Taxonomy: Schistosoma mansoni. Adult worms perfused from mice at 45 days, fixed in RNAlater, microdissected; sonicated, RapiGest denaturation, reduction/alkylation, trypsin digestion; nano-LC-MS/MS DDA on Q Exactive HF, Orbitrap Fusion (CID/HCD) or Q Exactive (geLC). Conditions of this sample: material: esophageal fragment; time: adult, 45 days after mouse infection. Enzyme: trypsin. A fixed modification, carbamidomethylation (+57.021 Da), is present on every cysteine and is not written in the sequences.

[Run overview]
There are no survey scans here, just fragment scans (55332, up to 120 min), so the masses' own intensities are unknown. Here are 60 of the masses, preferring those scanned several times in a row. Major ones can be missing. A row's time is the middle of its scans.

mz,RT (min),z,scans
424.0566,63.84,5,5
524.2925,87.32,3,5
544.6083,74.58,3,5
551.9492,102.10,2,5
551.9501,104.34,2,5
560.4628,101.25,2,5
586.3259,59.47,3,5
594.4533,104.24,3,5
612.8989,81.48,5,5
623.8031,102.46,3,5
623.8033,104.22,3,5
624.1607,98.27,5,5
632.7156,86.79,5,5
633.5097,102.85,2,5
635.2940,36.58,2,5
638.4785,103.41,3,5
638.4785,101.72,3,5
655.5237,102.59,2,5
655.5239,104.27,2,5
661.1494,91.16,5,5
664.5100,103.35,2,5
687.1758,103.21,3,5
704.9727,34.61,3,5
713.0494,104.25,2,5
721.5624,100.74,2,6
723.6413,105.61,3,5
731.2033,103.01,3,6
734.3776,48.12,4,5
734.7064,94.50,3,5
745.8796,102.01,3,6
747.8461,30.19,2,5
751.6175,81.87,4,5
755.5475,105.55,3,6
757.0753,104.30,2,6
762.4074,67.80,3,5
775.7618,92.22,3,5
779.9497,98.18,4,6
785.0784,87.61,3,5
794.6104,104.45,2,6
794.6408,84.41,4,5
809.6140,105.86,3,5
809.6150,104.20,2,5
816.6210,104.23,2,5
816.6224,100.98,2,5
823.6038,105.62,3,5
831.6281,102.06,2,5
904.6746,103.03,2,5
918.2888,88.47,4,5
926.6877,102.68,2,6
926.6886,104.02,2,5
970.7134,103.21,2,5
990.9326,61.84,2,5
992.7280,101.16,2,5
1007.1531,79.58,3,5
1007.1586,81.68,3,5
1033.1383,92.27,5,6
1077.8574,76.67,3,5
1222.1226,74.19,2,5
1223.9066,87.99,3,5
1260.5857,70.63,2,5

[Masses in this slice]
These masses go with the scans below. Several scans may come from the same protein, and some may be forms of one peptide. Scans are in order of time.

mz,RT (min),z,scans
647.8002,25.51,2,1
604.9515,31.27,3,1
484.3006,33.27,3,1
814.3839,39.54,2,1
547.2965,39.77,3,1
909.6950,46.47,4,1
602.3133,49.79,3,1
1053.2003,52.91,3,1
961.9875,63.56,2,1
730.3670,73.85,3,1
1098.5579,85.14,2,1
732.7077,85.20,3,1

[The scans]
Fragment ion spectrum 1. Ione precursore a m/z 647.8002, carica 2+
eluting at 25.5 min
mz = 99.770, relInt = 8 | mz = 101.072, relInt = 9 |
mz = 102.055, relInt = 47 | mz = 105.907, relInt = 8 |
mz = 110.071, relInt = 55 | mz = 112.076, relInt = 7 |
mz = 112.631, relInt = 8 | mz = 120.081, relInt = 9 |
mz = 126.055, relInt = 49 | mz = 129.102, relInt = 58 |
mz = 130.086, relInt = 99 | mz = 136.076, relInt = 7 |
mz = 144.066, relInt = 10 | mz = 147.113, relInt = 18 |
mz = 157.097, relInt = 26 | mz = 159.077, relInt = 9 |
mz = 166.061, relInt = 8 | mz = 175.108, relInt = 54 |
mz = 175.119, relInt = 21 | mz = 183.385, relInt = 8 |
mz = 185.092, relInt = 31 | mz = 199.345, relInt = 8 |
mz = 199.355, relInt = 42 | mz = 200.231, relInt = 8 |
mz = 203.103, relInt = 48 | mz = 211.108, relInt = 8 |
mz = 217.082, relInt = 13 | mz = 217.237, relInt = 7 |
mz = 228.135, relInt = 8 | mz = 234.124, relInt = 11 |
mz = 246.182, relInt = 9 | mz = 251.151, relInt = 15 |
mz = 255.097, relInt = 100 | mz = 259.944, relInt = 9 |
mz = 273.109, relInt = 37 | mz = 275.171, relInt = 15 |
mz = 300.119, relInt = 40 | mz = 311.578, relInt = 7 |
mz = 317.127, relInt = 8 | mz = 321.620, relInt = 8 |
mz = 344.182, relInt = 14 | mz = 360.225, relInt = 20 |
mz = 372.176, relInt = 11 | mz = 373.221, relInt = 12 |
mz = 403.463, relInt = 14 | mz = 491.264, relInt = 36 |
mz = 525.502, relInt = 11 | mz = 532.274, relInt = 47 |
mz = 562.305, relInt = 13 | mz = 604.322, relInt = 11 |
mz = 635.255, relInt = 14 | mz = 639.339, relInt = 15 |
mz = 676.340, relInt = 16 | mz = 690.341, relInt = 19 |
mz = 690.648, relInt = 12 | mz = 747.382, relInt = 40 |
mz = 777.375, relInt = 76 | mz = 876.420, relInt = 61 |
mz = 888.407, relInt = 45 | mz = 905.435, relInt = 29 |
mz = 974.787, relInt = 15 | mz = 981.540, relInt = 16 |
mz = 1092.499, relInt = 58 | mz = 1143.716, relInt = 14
Peak annotations: y1 at 147.113; y2 at 246.182; y3 at 360.225; y4 at 491.264; y5 at 562.305; y6 at 676.340; y7 at 747.382; y8 at 876.420; y10 at 1092.499; b2 at 203.103; y1-18 at 129.102; y1-17 at 130.086; b2-18 at 185.092; b3-18 at 300.119; a2 at 175.108; NAM internal at 317.127; E immonium at 102.055
Matches:
#1 TTDTEANAMNVK, probability 0.99
From: HECT-type E3 ubiquitin transferase (A0A3Q0KSC8)

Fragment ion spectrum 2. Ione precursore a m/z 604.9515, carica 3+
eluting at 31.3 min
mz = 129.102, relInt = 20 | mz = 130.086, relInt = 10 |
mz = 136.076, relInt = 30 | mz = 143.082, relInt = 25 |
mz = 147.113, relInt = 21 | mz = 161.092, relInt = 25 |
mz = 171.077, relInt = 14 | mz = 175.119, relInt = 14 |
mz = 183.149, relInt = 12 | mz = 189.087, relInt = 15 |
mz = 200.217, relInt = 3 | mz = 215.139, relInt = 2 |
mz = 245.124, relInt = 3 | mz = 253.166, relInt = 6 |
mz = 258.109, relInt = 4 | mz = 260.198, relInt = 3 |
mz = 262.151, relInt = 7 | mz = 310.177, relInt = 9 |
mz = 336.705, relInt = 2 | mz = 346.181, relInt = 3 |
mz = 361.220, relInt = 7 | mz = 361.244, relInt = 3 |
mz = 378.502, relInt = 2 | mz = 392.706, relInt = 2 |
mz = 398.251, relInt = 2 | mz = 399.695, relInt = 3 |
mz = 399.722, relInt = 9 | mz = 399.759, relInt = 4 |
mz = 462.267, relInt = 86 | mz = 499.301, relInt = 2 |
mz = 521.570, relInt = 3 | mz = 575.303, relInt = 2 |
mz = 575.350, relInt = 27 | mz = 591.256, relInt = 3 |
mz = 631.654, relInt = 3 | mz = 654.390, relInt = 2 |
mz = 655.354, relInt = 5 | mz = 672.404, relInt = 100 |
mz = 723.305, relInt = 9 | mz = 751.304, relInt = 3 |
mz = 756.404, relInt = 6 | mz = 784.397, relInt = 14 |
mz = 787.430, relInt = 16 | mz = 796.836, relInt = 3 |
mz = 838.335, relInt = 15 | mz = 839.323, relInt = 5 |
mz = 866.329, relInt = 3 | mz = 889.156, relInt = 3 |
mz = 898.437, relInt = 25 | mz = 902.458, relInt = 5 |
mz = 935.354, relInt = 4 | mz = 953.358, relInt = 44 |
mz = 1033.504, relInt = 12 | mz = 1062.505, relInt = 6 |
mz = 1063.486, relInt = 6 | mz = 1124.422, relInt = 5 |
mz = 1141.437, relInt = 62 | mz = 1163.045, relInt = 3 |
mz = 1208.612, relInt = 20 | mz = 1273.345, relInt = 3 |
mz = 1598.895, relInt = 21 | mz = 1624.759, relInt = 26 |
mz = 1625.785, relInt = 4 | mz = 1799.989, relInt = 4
Peak annotations: y1 at 175.119; y2 at 262.151; y3 at 361.220; y4 at 462.267; y5 at 575.350; y6 at 672.404; y6^2 at 336.705; y7 at 787.430; y8 at 902.458; y14 at 1624.759; b2 at 189.087; b10 at 1141.437; y2-17 at 245.124; y6-18 at 654.390; b2-18 at 171.077; b3-18 at 258.109; b10-17 at 1124.422; a2 at 161.092; IT internal at 215.139; Y immonium at 136.076
Matches:
#1 STSSNRYDDDPITVSR, probability 0.99
From: HECT-type E3 ubiquitin transferase (A0A3Q0KSC8)

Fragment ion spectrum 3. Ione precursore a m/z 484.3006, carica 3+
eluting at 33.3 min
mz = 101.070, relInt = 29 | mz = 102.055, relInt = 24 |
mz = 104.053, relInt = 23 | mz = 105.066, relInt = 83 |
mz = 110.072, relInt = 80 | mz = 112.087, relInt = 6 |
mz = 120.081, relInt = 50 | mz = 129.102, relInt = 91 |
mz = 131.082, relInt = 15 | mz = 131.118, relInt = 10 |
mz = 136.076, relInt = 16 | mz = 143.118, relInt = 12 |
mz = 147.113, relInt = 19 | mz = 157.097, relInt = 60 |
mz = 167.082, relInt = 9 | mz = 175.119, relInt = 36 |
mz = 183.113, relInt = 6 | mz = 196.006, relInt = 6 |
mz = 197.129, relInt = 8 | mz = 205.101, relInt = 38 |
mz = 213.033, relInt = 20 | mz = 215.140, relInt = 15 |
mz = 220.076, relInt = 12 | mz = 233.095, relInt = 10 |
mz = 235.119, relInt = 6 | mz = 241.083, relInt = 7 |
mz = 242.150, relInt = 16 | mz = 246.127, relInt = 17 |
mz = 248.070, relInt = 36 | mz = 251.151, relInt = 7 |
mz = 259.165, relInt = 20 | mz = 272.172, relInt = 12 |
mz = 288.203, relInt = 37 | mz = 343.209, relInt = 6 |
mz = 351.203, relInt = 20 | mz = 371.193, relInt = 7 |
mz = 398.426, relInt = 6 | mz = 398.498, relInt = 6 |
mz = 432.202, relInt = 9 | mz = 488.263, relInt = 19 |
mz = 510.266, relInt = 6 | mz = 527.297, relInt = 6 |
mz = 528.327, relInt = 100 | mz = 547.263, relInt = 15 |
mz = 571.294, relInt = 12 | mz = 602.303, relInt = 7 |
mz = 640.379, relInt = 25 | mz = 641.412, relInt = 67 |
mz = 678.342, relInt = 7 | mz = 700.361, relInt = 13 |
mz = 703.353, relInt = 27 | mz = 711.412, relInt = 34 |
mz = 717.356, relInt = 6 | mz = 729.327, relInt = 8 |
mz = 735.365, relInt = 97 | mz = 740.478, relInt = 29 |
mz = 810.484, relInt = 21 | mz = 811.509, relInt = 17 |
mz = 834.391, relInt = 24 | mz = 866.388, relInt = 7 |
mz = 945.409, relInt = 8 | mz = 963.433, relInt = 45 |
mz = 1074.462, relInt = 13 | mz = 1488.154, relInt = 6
Peak annotations: y1 at 175.119; y2 at 272.172; y5 at 528.327; y6 at 641.412; y7 at 740.478; y8 at 811.509; b5 at 527.297; b6 at 640.379; b7 at 711.412; b8 at 810.484; b2-17 at 183.113; b5-17 at 510.266; LGA internal at 242.150; R-17 immonium at 112.087
Matches:
#1 KANVNLAVLGAKPR, probability 0.99
From: Rrm-containing protein seb-4, putative (A0A3Q0KUK0)
Probably mixed in: SCIQEMTNHGFK [z=3] - y1 at 147.113; b2 at 248.070; y3 at 351.203; y4 at 488.263; y5 at 602.303; y6 at 703.353; y7 at 834.391; y8 at 963.433

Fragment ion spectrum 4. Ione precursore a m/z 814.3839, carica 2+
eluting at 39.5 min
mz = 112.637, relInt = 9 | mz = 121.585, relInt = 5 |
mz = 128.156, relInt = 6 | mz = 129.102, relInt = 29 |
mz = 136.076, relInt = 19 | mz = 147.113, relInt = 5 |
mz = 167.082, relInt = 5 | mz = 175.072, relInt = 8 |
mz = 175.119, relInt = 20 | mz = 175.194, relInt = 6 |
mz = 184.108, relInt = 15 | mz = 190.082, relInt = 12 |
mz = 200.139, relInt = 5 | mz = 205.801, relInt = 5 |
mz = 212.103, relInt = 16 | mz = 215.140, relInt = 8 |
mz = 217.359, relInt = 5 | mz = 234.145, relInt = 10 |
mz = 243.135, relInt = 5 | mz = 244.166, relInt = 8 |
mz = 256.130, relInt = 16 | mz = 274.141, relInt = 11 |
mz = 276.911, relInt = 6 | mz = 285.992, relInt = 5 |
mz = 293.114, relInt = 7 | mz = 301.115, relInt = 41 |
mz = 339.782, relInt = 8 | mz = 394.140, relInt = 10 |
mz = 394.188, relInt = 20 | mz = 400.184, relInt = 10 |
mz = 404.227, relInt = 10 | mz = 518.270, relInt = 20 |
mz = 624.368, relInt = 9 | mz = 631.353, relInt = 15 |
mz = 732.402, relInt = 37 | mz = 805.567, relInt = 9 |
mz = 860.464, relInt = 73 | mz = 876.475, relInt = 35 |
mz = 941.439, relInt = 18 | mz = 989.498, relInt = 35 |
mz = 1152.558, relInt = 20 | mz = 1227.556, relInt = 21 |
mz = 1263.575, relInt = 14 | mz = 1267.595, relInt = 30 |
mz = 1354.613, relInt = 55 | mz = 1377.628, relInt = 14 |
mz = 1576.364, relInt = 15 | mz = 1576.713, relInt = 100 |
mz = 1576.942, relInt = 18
Peak annotations: y1 at 175.119; y3 at 404.227; y4 at 518.270; y5 at 631.353; y6 at 732.402; y7 at 860.464; y8 at 989.498; y9 at 1152.558; y10 at 1267.595; y11 at 1354.613; b2 at 175.072; b3 at 274.141; b3-18 at 256.130; TL internal at 215.140; YE internal at 293.114; Y immonium at 136.076
Matches:
#1 SSVSDYEQTLNTQR, probability 0.99
From: HECT-type E3 ubiquitin transferase (A0A3Q0KSC8)

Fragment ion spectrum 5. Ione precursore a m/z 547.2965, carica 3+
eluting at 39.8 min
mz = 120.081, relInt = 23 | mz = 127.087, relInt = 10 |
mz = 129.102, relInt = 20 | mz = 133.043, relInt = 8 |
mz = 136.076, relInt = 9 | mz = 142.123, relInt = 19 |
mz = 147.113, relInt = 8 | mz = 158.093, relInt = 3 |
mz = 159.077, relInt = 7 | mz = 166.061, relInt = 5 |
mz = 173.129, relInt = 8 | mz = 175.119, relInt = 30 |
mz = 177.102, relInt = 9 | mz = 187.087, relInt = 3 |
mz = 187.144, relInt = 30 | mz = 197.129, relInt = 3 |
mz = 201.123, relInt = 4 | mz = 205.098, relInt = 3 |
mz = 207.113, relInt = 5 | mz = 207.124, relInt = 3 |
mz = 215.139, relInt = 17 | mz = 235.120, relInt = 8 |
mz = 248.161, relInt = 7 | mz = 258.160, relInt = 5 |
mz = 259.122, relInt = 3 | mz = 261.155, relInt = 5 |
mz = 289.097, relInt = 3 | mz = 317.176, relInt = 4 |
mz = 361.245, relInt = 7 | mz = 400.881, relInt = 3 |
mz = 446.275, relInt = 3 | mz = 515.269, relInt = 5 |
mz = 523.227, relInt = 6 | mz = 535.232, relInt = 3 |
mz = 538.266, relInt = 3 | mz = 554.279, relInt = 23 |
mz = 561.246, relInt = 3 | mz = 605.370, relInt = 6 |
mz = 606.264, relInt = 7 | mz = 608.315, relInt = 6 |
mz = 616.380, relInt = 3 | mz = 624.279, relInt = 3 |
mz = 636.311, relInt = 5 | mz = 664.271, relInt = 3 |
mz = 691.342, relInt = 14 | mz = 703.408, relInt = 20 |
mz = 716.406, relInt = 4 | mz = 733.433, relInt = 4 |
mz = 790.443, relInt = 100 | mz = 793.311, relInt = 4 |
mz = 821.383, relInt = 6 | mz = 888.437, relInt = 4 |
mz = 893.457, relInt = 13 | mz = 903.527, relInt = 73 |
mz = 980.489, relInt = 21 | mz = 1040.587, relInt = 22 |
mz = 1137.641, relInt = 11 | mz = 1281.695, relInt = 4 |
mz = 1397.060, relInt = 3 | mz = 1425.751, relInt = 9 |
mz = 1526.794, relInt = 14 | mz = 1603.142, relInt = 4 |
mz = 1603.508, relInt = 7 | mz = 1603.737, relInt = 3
Peak annotations: y1 at 175.119; y4 at 446.275; y6 at 616.380; y7 at 703.408; y8 at 790.443; y9 at 903.527; y10 at 1040.587; y11 at 1137.641; y13 at 1281.695; y15 at 1425.751; y16 at 1526.794; b2 at 215.139; y1-17 at 158.093; b2-18 at 197.129; a2 at 187.144; TG internal at 159.077; LS-28 internal at 173.129; LS internal at 201.123; PH-28 internal at 207.124; PH internal at 235.120
Matches:
#1 ITGSSGPHLSSGLTGLR, probability 0.99
From: HECT-type E3 ubiquitin transferase (A0A3Q0KSC8)

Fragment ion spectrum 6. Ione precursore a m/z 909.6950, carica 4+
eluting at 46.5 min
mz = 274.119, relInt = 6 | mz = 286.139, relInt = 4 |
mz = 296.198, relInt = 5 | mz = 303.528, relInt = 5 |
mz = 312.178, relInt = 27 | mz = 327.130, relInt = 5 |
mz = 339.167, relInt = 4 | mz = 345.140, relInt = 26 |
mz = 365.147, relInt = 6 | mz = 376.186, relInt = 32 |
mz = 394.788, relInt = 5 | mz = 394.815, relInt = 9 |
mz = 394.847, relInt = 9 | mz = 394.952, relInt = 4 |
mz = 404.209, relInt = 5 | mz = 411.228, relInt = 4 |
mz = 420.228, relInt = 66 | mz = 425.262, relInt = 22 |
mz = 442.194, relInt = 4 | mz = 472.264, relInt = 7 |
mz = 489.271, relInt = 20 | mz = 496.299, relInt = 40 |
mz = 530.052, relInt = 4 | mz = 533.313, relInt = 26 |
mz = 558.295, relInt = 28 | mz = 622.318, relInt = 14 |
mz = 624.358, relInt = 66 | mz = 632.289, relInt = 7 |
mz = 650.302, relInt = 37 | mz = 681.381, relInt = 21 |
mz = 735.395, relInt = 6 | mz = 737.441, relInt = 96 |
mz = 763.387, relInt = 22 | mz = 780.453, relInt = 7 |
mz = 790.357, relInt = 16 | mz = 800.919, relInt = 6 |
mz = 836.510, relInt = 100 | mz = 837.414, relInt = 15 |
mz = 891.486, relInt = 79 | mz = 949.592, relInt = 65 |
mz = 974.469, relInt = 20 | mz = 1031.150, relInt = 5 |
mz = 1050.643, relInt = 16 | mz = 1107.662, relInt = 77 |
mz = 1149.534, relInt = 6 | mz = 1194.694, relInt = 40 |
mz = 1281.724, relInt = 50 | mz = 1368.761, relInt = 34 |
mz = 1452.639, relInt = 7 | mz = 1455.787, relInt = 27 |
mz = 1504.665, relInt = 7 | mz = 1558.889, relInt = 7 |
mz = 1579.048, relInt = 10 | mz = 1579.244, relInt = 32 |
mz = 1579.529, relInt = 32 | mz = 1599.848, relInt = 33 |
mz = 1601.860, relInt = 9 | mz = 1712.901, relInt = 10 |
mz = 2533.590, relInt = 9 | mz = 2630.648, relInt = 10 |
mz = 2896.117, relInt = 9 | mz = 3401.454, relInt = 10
Peak annotations: y2 at 312.178; y3 at 425.262; y4 at 496.299; y5 at 624.358; y6 at 737.441; y7 at 836.510; y8 at 949.592; y9 at 1050.643; y10 at 1107.662; y11 at 1194.694; y12 at 1281.724; y13 at 1368.761; y14 at 1455.787; y16 at 1599.848; b3 at 345.140; b4 at 442.194; b16^2 at 790.357; b3-18 at 327.130; PGPS internal at 339.167
Matches:
#1 SEQPPGPSSVSQHSSSSEQLGSSSSSGTIVLQALHR, probability 0.99
From: HECT-type E3 ubiquitin transferase (A0A3Q0KSC8)

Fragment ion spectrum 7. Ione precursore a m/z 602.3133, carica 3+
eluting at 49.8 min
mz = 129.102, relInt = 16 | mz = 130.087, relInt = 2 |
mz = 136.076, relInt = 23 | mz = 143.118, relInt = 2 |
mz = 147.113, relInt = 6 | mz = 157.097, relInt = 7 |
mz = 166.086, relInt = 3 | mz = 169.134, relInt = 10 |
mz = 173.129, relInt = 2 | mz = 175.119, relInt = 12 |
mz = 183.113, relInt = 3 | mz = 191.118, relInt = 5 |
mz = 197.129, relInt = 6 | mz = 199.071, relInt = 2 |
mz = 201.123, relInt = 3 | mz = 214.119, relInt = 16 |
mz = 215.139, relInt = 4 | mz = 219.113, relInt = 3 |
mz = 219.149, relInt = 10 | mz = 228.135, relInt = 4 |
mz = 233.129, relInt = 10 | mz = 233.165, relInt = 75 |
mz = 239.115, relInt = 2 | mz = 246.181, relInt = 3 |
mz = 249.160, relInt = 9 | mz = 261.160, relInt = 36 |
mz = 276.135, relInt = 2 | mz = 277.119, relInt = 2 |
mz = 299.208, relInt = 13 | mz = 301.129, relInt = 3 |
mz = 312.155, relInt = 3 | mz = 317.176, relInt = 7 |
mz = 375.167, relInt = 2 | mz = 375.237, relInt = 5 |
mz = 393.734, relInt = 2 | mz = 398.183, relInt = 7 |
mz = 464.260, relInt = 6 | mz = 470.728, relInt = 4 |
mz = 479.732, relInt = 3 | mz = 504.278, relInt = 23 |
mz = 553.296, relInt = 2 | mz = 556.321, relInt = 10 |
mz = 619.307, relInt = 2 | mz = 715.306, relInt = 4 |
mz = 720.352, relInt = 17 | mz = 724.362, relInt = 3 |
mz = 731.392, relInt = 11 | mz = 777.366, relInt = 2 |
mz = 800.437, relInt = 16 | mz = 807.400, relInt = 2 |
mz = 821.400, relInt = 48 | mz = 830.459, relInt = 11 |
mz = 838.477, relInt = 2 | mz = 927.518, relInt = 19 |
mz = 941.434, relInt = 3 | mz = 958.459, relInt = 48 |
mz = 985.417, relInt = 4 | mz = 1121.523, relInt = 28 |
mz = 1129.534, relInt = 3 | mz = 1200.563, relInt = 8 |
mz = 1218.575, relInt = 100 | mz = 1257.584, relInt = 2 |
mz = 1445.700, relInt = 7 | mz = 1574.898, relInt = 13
Peak annotations: y1 at 175.119; y3 at 375.237; y4 at 504.278; y5 at 619.307; y6 at 720.352; y7 at 821.400; y8 at 958.459; y8^2 at 479.732; y9 at 1121.523; y10 at 1218.575; y13 at 1445.700; b2 at 261.160; y8-17 at 941.434; y8-18^2 at 470.728; y10-18 at 1200.563; a2 at 233.165; VG-28 internal at 129.102; VG internal at 157.097; SL-28 internal at 173.129; SL-18 internal at 183.113; SL internal at 201.123; VGG internal at 214.119; GGL internal at 228.135; HT internal at 239.115; YH internal at 301.129; PYH internal at 398.183; PYHTTD internal at 715.306; Y immonium at 136.076
Matches:
#1 IFVGGLPYHTTDESLR, probability 0.99
From: Rrm-containing protein seb-4, putative (A0A3Q0KUK0)

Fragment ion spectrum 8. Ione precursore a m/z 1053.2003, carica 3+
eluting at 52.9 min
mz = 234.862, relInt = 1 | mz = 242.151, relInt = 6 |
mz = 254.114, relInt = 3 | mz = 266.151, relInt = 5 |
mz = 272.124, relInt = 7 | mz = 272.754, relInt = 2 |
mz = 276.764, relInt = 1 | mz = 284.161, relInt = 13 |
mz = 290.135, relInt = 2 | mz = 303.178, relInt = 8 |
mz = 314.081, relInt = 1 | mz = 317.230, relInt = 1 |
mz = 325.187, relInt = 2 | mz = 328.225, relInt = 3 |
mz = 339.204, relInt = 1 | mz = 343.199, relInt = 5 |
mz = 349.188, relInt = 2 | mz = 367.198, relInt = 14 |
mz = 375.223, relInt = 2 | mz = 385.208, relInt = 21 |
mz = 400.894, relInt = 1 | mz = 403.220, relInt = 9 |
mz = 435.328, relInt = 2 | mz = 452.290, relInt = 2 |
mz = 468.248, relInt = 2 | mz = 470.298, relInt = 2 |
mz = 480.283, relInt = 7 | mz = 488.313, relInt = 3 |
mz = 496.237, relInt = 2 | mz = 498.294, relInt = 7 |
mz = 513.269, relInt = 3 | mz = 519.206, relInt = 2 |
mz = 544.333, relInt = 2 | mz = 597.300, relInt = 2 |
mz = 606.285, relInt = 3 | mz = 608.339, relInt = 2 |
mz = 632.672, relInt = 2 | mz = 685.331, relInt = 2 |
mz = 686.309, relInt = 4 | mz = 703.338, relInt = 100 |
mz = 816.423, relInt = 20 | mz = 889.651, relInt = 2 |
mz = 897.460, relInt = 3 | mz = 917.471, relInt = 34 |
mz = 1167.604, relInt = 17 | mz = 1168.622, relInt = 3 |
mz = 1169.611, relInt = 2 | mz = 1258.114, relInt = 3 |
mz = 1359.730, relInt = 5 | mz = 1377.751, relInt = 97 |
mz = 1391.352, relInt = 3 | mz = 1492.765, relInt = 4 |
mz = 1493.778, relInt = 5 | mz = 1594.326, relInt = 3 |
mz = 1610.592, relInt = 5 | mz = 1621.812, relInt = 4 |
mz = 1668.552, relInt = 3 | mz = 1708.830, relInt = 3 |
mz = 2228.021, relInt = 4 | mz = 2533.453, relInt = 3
Peak annotations: y2 at 303.178; y5 at 606.285; y6 at 703.338; y7 at 816.423; y8 at 917.471; y10 at 1167.604; y12 at 1377.751; b4 at 403.220; y6-18 at 685.331; y6-17 at 686.309; y12-18 at 1359.730; b3-18 at 284.161; b4-18 at 385.208; b5-18 at 498.294; a4 at 375.223; IQ internal at 242.151; PSS-18 internal at 254.114; PSS internal at 272.124; TST internal at 290.135; TIQ-18 internal at 325.187; TIQ internal at 343.199
Matches:
#1 LTSTIQTSTITDSTSQDPILHTIPSSEQR, probability 0.90
From: HECT-type E3 ubiquitin transferase (A0A3Q0KSC8)

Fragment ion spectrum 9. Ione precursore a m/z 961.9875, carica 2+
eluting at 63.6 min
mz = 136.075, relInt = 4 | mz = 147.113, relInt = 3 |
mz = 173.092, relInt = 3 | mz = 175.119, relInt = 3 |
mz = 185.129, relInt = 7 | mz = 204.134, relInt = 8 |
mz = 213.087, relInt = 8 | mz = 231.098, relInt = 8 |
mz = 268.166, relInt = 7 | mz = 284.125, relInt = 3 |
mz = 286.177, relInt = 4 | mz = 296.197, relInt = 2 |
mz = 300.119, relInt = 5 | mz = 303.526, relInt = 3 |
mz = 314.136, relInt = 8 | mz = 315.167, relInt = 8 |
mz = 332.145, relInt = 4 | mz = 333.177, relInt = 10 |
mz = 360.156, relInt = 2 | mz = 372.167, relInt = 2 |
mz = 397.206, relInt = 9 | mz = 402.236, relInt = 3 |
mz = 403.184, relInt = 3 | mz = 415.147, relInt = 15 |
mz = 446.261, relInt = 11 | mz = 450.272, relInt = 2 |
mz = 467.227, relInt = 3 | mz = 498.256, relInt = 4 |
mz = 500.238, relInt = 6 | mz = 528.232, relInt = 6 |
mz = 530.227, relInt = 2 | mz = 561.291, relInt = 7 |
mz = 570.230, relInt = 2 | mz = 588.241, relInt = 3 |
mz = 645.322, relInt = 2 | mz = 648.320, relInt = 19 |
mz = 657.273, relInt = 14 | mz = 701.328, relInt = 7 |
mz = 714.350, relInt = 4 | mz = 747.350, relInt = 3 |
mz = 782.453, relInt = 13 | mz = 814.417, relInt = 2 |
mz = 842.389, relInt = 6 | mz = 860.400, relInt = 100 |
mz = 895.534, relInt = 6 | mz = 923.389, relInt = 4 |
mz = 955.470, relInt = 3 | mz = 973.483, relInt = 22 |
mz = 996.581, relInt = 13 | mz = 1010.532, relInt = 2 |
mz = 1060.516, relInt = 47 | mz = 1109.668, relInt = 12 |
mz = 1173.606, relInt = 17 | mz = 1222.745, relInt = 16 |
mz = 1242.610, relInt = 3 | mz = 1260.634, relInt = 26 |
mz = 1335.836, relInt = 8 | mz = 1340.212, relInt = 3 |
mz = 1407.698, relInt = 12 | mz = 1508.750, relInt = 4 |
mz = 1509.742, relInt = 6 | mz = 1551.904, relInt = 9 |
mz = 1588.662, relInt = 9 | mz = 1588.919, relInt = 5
Peak annotations: y1 at 147.113; y2 at 204.134; y3 at 333.177; y4 at 446.261; y5 at 561.291; y6 at 648.320; y8 at 860.400; y9 at 973.483; y10 at 1060.516; y11 at 1173.606; y12 at 1260.634; y13 at 1407.698; y14 at 1508.750; b2 at 185.129; b3 at 286.177; y3-18 at 315.167; y8-18 at 842.389; y9-18 at 955.470; b3-18 at 268.166; b4-18 at 397.206; b5-18 at 498.256; b6-18 at 645.322; AT internal at 173.092; PD internal at 213.087; TE internal at 231.098; PDS internal at 300.119; TET-18 internal at 314.136; TET internal at 332.145; ATET internal at 403.184; PDSD internal at 415.147; PDSDI internal at 528.232; PDSDIE internal at 657.273; y14 isotope at 1509.742
Matches:
#1 LATETFSLSLPDSDIEGK, probability 0.99
From: HECT-type E3 ubiquitin transferase (A0A3Q0KSC8)

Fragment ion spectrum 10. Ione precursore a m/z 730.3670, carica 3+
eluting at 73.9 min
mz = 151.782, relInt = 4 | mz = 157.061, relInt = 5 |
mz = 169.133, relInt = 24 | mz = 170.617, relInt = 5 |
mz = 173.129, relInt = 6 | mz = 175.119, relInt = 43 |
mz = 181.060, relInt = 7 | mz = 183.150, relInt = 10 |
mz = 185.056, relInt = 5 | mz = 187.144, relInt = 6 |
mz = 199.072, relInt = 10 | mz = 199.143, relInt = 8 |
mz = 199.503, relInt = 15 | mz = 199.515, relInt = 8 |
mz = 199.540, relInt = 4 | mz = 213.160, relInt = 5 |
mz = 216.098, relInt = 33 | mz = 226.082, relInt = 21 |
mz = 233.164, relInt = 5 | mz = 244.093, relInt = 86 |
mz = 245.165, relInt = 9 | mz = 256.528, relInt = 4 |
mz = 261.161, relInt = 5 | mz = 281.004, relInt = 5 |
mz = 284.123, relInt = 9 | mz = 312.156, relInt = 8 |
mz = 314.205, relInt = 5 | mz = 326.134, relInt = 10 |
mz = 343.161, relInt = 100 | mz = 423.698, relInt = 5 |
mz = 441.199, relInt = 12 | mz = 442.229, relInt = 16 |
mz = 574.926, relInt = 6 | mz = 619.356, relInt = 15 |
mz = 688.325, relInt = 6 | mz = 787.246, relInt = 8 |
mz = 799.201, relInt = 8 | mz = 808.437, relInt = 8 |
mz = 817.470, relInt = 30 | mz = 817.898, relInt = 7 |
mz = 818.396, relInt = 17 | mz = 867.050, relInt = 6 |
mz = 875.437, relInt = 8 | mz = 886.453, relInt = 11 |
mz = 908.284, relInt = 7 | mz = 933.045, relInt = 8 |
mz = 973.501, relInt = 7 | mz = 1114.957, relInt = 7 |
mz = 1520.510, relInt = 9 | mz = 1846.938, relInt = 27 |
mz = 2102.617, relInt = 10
Peak annotations: y1 at 175.119; y6 at 817.470; y13^2 at 817.898; y15 at 1846.938; y16^2 at 973.501; b2 at 244.093; b3 at 343.161; b4 at 442.229; b2-18 at 226.082; b3-17 at 326.134; a2 at 216.098; VV internal at 199.143; VI internal at 213.160; PVD internal at 312.156; PVDE internal at 441.199
Matches:
#1 NEVVIPVDEFDDIREMLR, probability 0.90
From: BTB domain-containing protein (A0A5K4F8F1)

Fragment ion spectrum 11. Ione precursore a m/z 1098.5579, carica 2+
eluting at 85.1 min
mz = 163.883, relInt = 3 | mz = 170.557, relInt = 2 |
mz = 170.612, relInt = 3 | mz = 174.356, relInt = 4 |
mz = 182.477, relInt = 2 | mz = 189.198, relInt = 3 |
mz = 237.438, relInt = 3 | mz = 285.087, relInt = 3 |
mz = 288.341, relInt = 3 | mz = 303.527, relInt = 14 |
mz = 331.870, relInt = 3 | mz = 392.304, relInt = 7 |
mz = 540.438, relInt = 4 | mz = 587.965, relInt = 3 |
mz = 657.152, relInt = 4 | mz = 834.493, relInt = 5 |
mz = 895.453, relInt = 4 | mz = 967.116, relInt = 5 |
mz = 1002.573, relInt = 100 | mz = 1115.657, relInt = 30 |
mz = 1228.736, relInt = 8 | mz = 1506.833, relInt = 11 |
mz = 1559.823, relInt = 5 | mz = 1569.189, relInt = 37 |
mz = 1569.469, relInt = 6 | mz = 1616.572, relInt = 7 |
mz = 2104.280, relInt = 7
Peak annotations: y9 at 1002.573; y10 at 1115.657; y11 at 1228.736; y13 at 1506.833
Matches:
#1 GSSTGNWDYLLPAFTNLIAR, probability 0.90
From: HECT-type E3 ubiquitin transferase (A0A3Q0KSC8)

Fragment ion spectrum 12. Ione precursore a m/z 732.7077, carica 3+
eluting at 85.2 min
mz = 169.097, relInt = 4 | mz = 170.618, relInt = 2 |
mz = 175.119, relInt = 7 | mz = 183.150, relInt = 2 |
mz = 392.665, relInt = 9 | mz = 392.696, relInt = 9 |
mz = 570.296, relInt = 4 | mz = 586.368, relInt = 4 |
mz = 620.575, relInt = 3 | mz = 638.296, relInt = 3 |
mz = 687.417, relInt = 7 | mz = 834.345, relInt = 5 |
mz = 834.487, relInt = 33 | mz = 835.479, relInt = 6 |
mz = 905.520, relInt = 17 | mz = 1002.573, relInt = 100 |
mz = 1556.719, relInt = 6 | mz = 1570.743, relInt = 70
Peak annotations: y1 at 175.119; y5 at 586.368; y6 at 687.417; y7 at 834.487; y8 at 905.520; y9 at 1002.573; PA internal at 169.097
Matches:
#1 GSSTGNWDYLLPAFTNLIAR, probability 0.90
From: HECT-type E3 ubiquitin transferase (A0A3Q0KSC8)

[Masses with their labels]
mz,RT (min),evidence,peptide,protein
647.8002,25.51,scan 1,TTDTEANAMNVK,HECT-type E3 ubiquitin transferase (A0A3Q0KSC8)
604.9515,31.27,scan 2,STSSNRYDDDPITVSR,HECT-type E3 ubiquitin transferase (A0A3Q0KSC8)
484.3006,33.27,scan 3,KANVNLAVLGAKPR,"Rrm-containing protein seb-4, putative (A0A3Q0KUK0)"
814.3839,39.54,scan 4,SSVSDYEQTLNTQR,HECT-type E3 ubiquitin transferase (A0A3Q0KSC8)
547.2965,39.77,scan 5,ITGSSGPHLSSGLTGLR,HECT-type E3 ubiquitin transferase (A0A3Q0KSC8)
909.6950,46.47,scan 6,SEQPPGPSSVSQHSSSSEQLGSSSSSGTIVLQALHR,HECT-type E3 ubiquitin transferase (A0A3Q0KSC8)
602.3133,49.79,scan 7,IFVGGLPYHTTDESLR,"Rrm-containing protein seb-4, putative (A0A3Q0KUK0)"
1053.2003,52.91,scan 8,LTSTIQTSTITDSTSQDPILHTIPSSEQR,HECT-type E3 ubiquitin transferase (A0A3Q0KSC8)
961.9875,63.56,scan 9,LATETFSLSLPDSDIEGK,HECT-type E3 ubiquitin transferase (A0A3Q0KSC8)
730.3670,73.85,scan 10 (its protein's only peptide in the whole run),NEVVIPVDEFDDIREMLR,BTB domain-containing protein (A0A5K4F8F1) (rests on one peptide)
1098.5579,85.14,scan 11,GSSTGNWDYLLPAFTNLIAR,HECT-type E3 ubiquitin transferase (A0A3Q0KSC8)
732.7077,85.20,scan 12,GSSTGNWDYLLPAFTNLIAR,HECT-type E3 ubiquitin transferase (A0A3Q0KSC8)

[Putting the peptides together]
- Scans 1, 2, 4, 5, 6, 8, 9, 11 and 12: 8 peptides of HECT-type E3 ubiquitin transferase (A0A3Q0KSC8). These scans cover residues 180-215, 470-483, 1282-1293, 2111-2128, 2487-2515, 2879-2898, 3030-3046 and 4528-4543 of its 4895 residues.
- Scans 3 and 7: 2 peptides of Rrm-containing protein seb-4, putative (A0A3Q0KUK0). These scans cover residues 14-29 and 81-94 of its 475 residues.